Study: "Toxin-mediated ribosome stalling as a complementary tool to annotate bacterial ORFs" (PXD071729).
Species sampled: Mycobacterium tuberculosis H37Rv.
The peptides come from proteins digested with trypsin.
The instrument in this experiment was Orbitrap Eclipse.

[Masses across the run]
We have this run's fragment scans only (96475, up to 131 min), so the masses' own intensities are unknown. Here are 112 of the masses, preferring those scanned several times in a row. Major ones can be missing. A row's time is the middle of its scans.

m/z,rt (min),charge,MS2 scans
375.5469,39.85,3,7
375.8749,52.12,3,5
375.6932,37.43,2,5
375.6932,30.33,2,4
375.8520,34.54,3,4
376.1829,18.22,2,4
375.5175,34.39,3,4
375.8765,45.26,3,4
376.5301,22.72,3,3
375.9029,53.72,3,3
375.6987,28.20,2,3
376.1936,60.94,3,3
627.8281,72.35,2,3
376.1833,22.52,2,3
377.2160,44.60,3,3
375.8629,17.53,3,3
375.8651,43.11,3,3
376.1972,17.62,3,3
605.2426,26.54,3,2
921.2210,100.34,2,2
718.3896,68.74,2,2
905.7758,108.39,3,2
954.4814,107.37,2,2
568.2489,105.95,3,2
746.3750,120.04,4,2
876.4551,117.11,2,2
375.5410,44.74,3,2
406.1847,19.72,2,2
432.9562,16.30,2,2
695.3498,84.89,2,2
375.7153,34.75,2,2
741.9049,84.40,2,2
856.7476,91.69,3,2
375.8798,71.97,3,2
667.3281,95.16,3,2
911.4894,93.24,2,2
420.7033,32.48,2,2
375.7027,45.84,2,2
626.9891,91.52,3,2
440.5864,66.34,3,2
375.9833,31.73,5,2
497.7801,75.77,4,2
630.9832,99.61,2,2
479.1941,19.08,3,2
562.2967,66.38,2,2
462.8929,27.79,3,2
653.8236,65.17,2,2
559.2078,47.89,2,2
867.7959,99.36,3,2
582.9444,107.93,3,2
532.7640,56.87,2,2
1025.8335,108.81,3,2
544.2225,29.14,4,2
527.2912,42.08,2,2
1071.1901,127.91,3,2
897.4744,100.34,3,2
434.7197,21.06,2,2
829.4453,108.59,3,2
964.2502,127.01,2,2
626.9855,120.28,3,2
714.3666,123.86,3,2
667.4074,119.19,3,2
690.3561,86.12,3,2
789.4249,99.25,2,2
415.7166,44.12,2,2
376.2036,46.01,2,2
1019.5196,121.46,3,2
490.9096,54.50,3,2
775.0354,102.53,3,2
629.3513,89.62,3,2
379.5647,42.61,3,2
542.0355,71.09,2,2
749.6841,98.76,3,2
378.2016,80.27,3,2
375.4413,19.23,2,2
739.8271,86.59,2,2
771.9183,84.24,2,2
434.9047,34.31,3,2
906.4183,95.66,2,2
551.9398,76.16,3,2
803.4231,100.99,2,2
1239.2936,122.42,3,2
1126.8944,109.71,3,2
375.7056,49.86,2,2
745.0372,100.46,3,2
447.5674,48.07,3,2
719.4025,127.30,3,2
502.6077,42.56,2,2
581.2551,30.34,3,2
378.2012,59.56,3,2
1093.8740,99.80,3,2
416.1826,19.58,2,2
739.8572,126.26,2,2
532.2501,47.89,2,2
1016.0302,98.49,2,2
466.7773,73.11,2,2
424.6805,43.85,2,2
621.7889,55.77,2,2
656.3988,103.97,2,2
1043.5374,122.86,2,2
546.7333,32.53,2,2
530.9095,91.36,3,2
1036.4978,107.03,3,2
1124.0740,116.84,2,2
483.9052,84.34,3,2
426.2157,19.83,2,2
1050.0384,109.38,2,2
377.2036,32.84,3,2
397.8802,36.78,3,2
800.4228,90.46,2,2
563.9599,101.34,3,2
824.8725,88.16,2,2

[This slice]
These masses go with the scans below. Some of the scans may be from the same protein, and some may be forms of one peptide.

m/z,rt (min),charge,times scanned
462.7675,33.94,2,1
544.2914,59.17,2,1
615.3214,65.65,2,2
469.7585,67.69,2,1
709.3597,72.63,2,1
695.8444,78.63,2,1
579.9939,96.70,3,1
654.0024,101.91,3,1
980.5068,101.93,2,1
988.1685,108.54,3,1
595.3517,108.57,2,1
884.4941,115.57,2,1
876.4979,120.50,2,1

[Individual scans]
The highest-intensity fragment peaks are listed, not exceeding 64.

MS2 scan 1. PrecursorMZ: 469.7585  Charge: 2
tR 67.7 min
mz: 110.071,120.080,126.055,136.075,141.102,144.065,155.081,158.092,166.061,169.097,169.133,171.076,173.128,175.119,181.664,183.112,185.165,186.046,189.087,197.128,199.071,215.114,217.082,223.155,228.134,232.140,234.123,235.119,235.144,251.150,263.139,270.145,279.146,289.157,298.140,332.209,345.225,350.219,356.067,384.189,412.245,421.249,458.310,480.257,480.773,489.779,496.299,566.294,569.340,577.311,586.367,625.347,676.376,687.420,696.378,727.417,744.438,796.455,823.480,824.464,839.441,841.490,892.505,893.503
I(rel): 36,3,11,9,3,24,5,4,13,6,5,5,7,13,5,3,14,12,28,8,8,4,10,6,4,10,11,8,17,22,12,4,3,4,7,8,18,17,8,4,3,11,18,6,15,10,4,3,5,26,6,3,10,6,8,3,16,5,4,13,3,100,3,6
First choice: VYVPFGTR, probability 0.98
Protein: proline dehydrogenase (Rv1188, O50444)
Labelled peaks:
  577.311 y5
  235.144 a2
  175.119 y1
  263.139 b2
  676.376 y6
  136.075 immonium Y
  480.257 y4
  289.157 y5²⁺
  158.092 y1-NH3
  839.441 y7
  120.080 immonium F
Apparently also in the isolation window: DTVIHPGTQLLGR [z=3] - b2 217.082, y2 232.140, y3 345.225, y4 458.310, b5 566.294, y5 586.367, y7 744.438, y8 841.490

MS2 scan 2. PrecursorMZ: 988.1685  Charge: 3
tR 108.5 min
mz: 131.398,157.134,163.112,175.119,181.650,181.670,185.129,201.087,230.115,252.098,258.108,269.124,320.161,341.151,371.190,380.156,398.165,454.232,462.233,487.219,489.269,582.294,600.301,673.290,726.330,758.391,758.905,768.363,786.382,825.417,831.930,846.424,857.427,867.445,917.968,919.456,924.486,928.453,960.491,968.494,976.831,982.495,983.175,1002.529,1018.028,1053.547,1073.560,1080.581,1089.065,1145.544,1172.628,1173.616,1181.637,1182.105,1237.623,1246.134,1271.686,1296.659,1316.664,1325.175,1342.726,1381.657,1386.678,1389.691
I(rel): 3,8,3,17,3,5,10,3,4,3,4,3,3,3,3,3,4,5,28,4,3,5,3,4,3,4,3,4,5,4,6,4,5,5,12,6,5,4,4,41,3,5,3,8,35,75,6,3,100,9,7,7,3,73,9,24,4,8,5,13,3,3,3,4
First choice: LAEGTQWAAVTTAFITRPEASLADATDR, probability 0.99
Protein: Ferrochelatase Che1 (che1, P71751)
Labelled peaks:
  1089.065 y21²⁺
  1053.547 y20²⁺
  1182.105 y22²⁺
  968.494 y18²⁺
  1018.028 y19²⁺
  462.233 y4
  1246.134 y23²⁺
  175.119 y1
  1325.175 y25²⁺
  917.968 y17²⁺
  185.129 b2
  1237.623 y23-NH3²⁺
  1145.544 y11
  1296.659 y24²⁺
  157.134 a2
  831.930 y15²⁺
  919.456 y9
  867.445 y16²⁺
  582.294 b6-H2O
  786.382 b7
  454.232 b5-H2O
  1316.664 y25-NH3²⁺
  982.495 precursor-NH3³⁺
  1389.691 y26²⁺
  928.453 b9
  230.115 int. TQ
  258.108 int. AEG
  758.391 y14²⁺
  768.363 b7-H2O
  600.301 b6
  371.190 b4
  320.161 int. TAF
  201.087 int. AE

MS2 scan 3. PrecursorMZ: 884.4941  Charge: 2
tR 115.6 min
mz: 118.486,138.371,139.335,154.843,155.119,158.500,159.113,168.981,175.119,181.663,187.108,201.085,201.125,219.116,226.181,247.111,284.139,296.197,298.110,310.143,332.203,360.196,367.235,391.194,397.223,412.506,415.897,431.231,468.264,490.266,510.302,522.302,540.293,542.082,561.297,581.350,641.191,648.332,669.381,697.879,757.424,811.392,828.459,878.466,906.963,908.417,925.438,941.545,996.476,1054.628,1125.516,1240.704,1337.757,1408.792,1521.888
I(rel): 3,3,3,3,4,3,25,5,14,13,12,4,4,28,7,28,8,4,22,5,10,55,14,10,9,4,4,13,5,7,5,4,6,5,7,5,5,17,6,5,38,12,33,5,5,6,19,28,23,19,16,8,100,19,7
First choice: M(ox)VIAPWLLAPGILSDR, probability 0.99
Protein: Ferrochelatase Che1 (che1, P71751)
Labelled peaks:
  1337.757 y12
  360.196 b3
  757.424 y7
  828.459 y8
  941.545 y9
  219.116 a2
  247.111 b2
  1408.792 y13
  1054.628 y10
  175.119 y1
  367.235 b4-CH4SO
  431.231 b4
  332.203 a3
  397.223 int. PWL
  1240.704 y11
  284.139 int. PW
  490.266 y4
  1521.888 y14
  669.381 y12²⁺
  581.350 int. PWLLA
  468.264 int. IAPW
  296.197 b3-CH4SO
  201.125 int. LS

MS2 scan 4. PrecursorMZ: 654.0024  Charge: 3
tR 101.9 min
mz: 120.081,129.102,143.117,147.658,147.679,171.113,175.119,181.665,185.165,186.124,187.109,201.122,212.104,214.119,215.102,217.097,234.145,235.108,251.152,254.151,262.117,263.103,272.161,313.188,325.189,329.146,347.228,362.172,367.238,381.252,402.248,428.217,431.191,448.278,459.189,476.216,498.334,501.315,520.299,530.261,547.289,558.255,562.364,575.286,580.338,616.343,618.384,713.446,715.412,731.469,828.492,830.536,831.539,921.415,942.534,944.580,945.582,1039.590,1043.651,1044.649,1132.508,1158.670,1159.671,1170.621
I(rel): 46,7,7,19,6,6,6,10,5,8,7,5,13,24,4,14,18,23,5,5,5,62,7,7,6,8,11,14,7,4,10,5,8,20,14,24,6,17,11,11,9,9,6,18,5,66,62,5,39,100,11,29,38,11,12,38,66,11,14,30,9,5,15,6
First choice: VAFC(cam)ELNSPNLVDVLNR, probability 0.99
Protein: Ferrochelatase Che1 (che1, P71751)
Labelled peaks:
  616.343 y5
  120.081 immonium F
  715.412 y6
  501.315 y4
  942.534 y8
  1039.590 y9
  828.492 y7
  520.299 y9²⁺
  921.415 b8
  402.248 y3
  1132.508 b10
  143.117 a2
  171.113 b2
  175.119 y1
  325.189 int. PNL
Apparently also in the isolation window: FDVNVIGLTLSK [z=2] - y2 234.145, b2 263.103, y3 347.228, b3 362.172, y4 448.278, b4 476.216, b5 575.286, y6 618.384, y7 731.469, y8 830.536, y9 944.580, y10 1043.651, y11 1158.670

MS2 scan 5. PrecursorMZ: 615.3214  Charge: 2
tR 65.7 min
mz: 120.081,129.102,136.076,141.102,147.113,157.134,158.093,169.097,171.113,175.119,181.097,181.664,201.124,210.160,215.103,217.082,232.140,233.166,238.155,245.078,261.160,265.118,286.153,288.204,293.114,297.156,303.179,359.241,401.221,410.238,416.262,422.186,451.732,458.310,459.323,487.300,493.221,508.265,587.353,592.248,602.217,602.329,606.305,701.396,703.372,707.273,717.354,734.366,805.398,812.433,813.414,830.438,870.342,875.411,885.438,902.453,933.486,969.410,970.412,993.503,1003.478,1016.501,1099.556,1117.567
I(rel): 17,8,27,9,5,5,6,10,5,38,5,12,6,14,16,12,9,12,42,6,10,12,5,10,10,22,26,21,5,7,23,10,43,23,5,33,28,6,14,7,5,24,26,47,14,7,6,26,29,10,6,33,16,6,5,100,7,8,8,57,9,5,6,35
First choice: VDIPAQIASC(cam)R, probability 0.99
Protein: Ferrochelatase Che1 (che1, P71751)
Labelled peaks:
  902.453 y8
  451.732 y8²⁺
  175.119 y1
  805.398 y7
  493.221 y4
  734.366 y6
  606.305 y5
  297.156 int. PAQ
  215.103 b2
  422.186 y3
  410.238 int. IPAQ
  158.093 y1-NH3

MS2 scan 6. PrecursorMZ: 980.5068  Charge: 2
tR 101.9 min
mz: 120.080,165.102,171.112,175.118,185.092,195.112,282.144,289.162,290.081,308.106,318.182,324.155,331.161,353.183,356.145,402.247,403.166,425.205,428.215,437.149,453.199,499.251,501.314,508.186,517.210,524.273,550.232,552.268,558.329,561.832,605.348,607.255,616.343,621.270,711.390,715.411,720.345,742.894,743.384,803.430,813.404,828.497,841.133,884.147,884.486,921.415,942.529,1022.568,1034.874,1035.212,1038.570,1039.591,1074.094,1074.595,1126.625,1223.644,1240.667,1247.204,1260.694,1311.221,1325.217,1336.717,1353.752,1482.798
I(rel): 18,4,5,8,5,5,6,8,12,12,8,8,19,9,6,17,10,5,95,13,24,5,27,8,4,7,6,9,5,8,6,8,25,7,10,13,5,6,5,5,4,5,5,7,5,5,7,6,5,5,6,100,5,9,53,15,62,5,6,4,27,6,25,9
The same neutral mass as scan 4, in a different charge state and at about the same time. Recurring here: scan 4's b8, y1, y3, y4, y5, y6, y7 and y9.
First choice: VAFC(cam)ELNSPNLVDVLNR, probability 0.99
Protein: Ferrochelatase Che1 (che1, P71751)
Labelled peaks:
  1039.591 y9
  1240.667 y11
  1126.625 y10
  501.314 y4
  1353.752 y12
  616.343 y5
  120.080 immonium F
  402.247 y3
  1223.644 y11-NH3
  715.411 y6
  437.149 int. FC(cam)E
  290.081 int. C(cam)E
  308.106 int. FC(cam)
  403.166 int. C(cam)EL
  1482.798 y13
  607.255 b5
  289.162 y2
  175.118 y1
  318.182 b3
  508.186 int. AFC(cam)E
  550.232 int. FC(cam)EL
  1022.568 y9-NH3
  1336.717 y12-NH3
  921.415 b8
  171.112 b2
  185.092 int. SP
  720.345 b6
  828.497 y7
  517.210 int. C(cam)ELN
  813.404 y14-NH3²⁺

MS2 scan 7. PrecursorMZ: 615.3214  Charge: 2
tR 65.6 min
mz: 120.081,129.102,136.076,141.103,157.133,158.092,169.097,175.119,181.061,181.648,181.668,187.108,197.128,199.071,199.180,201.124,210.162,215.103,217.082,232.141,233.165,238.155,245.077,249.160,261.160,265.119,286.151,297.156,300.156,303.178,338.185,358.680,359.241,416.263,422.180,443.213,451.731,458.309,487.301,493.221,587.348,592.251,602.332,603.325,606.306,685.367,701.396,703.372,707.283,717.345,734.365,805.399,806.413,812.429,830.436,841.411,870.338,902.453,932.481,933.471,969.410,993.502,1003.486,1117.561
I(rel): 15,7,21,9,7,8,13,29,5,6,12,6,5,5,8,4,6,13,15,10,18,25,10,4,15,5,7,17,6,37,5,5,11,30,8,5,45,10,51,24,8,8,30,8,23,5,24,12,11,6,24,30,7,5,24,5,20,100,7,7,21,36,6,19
Same precursor as scan 5 and at about the same time. Recurring here: that scan's y1, y3, y4, y5, y6, y7, y8 and y8²⁺.
First choice: VDIPAQIASC(cam)R, probability 0.99
Protein: Ferrochelatase Che1 (che1, P71751)
Labelled peaks:
  902.453 y8
  451.731 y8²⁺
  805.399 y7
  175.119 y1
  493.221 y4
  734.365 y6
  606.306 y5
  297.156 int. PAQ
  215.103 b2
  422.180 y3
  158.092 y1-NH3
  717.345 y6-NH3
  187.108 a2
  358.680 y6-H2O²⁺
  443.213 y8-NH3²⁺

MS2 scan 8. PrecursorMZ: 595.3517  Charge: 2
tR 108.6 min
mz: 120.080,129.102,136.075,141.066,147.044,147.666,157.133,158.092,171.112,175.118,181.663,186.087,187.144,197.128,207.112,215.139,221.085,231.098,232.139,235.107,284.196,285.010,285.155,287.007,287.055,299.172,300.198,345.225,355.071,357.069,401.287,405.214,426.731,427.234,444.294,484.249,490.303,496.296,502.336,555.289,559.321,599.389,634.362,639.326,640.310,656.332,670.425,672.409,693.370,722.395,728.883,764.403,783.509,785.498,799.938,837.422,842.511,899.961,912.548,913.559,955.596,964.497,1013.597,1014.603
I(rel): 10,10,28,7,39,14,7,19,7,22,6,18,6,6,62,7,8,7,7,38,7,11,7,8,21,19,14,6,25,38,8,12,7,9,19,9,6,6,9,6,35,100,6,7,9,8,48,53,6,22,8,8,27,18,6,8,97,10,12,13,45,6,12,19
First choice: AYLGLLDVLGR, probability 0.99
Protein: proline dehydrogenase (Rv1188, O50444)
Labelled peaks:
  842.511 y8
  207.112 a2
  672.409 y6
  955.596 y9
  235.107 b2
  559.321 y5
  136.075 immonium Y
  175.118 y1
  158.092 y1-NH3
  444.294 y4
  405.214 b4
  232.139 y2
  284.196 int. LGL
  345.225 y3
Apparently also in the isolation window: NAINAATLTELAPTLLR [z=3] - b2 186.087, b3 299.172, y3 401.287, b5 484.249, y4 502.336, b6 555.289, y5 599.389, y6 670.425, y7 783.509, y8 912.548, y9 1013.597

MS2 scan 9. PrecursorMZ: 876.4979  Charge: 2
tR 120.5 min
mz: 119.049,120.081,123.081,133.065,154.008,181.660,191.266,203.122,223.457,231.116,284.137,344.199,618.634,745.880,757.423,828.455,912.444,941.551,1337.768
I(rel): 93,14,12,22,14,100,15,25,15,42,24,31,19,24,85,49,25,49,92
Against scan 3, this peptide measures about 15.99 Da lighter. Recurring here: that scan's y7, y8, y9 and y12. Shifted by that mass: that scan's b2 to 231.116, b3 to 344.199.
First choice: MVIAPWLLAPGILSDR, probability 0.90
Protein: Ferrochelatase Che1 (che1, P71751)
Labelled peaks:
  1337.768 y12
  757.423 y7
  828.455 y8
  941.551 y9
  231.116 b2
  344.199 b3
  203.122 a2

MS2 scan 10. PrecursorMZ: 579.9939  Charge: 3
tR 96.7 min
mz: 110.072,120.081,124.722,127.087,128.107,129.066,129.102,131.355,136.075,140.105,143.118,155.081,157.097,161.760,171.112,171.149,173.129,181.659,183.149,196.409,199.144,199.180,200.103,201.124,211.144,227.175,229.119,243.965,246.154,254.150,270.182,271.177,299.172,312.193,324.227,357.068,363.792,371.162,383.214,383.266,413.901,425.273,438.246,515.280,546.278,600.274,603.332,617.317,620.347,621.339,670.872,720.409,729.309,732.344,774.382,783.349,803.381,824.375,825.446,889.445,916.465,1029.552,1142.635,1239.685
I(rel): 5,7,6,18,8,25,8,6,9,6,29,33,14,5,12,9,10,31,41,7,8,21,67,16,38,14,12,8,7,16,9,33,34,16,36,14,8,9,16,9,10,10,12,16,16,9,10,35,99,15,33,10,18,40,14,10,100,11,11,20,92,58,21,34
First choice: GAAVVTPLLLADAYHAR, probability 0.99
Protein: Ferrochelatase Che1 (che1, P71751)
Labelled peaks:
  803.381 y7
  620.347 y11²⁺
  916.465 y8
  200.103 b3
  1029.552 y9
  183.149 int. PL-CO
  732.344 y6
  211.144 int. PL
  324.227 int. PLL
  617.317 y5
  1239.685 y11
  299.172 b4
  271.177 a4
  670.872 y12²⁺
  143.118 int. AV-CO
  129.066 b2
  199.180 int. LL-CO
  1142.635 y10
  383.214 y3
  201.124 int. VT
  312.193 int. TPL
  546.278 y4
  515.280 y9²⁺
  227.175 int. LL
  171.112 int. AV
  425.273 int. TPLL
  720.409 y13²⁺
  173.129 int. VT-CO
  136.075 immonium Y
  270.182 int. AVV
  171.149 int. VV-CO
  199.144 int. VV
  246.154 y2
  110.072 immonium H

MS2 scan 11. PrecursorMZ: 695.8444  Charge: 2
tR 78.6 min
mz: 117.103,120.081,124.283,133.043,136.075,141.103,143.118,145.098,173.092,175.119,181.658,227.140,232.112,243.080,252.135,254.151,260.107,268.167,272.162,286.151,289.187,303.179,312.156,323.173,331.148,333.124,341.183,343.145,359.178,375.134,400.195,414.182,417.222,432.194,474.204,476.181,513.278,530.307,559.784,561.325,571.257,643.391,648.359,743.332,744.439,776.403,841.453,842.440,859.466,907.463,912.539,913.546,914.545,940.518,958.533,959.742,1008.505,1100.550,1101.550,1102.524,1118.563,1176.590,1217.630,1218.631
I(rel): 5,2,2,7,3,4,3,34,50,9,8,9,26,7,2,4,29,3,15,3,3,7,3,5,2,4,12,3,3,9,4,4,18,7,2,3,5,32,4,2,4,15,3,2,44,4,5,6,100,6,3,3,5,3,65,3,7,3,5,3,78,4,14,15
First choice: (ac)-TAPATMQSAAMLR, probability 0.90
Protein: Ferrochelatase Che1 (che1, P71751)
Labelled peaks:
  175.119 y1
  1008.505 y9
  907.463 y8
  776.403 y7
  1176.590 y11
  312.156 b3
  648.359 y6
  561.325 y5
  743.332 b7
Apparently also in the isolation window: TAVC(cam)VDTILNQR [z=2] - b2 173.092, b3 272.162, y2 303.179, y3 417.222, b4 432.194, y4 530.307, y5 643.391, y6 744.439, y7 859.466, y8 958.533, y9 1118.563, y10 1217.630

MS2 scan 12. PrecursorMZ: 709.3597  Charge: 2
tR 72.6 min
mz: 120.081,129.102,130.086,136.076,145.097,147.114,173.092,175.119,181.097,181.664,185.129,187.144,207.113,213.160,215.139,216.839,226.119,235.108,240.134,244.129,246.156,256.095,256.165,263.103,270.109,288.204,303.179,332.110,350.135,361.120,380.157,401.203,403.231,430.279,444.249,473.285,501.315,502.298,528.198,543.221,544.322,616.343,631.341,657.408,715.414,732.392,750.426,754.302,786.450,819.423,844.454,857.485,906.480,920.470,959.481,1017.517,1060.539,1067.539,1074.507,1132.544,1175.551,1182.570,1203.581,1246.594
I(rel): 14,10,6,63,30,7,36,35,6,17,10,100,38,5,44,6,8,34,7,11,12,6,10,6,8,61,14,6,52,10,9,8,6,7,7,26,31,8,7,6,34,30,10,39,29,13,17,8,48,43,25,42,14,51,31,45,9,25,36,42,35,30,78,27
First choice: TLADC(cam)AELAAVGAR, probability 0.99
Protein: proline dehydrogenase (Rv1188, O50444)
Labelled peaks:
  187.144 a2
  1203.581 y12
  786.450 y8
  1017.517 y10
  215.139 b2
  857.485 y9
  1132.544 y11
  657.408 y7
  175.119 y1
  544.322 y6
  473.285 y5
  303.179 y3
  246.156 y2
  256.165 int. LAA
  361.120 int. C(cam)AE
  401.203 b4
  543.221 b5-H2O
Apparently also in the isolation window: YADFTSTEVDIR [z=2] - b2 235.108, y2 288.204, b3 350.135, y3 403.231, y4 502.298, y5 631.341, y6 732.392, y7 819.423, y8 920.470, y9 1067.539, y10 1182.570

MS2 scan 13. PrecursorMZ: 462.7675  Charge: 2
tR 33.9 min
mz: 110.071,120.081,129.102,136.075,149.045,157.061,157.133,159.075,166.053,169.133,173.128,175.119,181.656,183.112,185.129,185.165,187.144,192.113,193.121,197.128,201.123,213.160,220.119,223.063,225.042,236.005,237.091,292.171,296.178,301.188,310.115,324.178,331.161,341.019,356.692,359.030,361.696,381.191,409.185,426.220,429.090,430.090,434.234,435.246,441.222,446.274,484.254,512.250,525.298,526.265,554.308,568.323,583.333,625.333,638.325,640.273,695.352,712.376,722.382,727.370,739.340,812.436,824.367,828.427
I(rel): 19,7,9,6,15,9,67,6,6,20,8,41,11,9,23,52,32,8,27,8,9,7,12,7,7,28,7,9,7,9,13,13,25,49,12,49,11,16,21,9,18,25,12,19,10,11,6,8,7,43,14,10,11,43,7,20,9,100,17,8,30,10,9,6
First choice: LVSALHER, probability 0.99
Protein: Ferrochelatase Che1 (che1, P71751)
Labelled peaks:
  712.376 y6
  185.165 a2
  175.119 y1
  110.071 immonium H
  554.308 y4
  356.692 y6²⁺
  441.222 y3
  695.352 y6-NH3
  213.160 b2

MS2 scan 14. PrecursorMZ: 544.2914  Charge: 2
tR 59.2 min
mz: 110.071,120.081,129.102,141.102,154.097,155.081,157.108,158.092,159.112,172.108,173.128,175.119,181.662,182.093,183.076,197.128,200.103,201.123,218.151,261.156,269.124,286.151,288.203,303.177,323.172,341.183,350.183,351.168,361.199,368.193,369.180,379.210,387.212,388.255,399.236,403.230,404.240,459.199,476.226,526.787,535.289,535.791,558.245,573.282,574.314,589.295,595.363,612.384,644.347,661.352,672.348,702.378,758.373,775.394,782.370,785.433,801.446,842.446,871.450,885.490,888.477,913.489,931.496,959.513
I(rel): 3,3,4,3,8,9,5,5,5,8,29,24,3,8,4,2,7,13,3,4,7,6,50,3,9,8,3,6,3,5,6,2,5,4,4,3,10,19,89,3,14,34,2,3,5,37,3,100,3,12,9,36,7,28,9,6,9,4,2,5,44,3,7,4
First choice: QASVLGEDIR, probability 0.99
Protein: Ferrochelatase Che1 (che1, P71751)
Labelled peaks:
  288.203 y2
  888.477 y8
  589.295 y5
  702.378 y6
  175.119 y1
  535.289 precursor-H2O²⁺
  782.370 b8-H2O
  801.446 y7
  182.093 b2-H2O
  172.108 a2
  269.124 b3-H2O
  200.103 b2
  369.180 b4-NH3
  157.108 y1-H2O
  158.092 y1-NH3
  368.193 b4-H2O
  959.513 y9
  183.076 b2-NH3
  403.230 y3
  871.450 y8-NH3
Apparently also in the isolation window: SLINSGEGLAK [z=2] - b2 201.123, y2 218.151, y4 388.255, y7 661.352, b8 758.373, y8 775.394

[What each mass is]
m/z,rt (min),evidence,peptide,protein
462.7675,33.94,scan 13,LVSALHER,che1
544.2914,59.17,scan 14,QASVLGEDIR,che1
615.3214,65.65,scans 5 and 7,VDIPAQIASC(cam)R,che1
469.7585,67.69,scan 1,VYVPFGTR,proline dehydrogenase (O50444)
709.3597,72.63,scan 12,TLADC(cam)AELAAVGAR,proline dehydrogenase (O50444)
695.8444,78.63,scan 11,(ac)-TAPATMQSAAMLR,che1
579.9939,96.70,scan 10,GAAVVTPLLLADAYHAR,che1
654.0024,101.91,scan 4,VAFC(cam)ELNSPNLVDVLNR,che1
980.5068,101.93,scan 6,VAFC(cam)ELNSPNLVDVLNR,che1
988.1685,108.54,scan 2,LAEGTQWAAVTTAFITRPEASLADATDR,che1
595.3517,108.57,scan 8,AYLGLLDVLGR,proline dehydrogenase (O50444)
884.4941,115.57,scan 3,M(ox)VIAPWLLAPGILSDR,che1
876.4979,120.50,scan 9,MVIAPWLLAPGILSDR,che1

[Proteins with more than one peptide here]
- Scans 1, 8 and 12: 3 peptides of proline dehydrogenase (Rv1188, O50444). These scans cover residues 83-93, 182-195 and 287-294 of its 329 residues.
- Scans 2, 3, 4, 5, 6, 7, 9, 10, 11, 13 and 14: 8 peptides of Ferrochelatase Che1 (che1, P71751). These scans cover residues 2-14, 82-98, 101-128, 135-152, 190-217 and 226-241 of its 281 residues.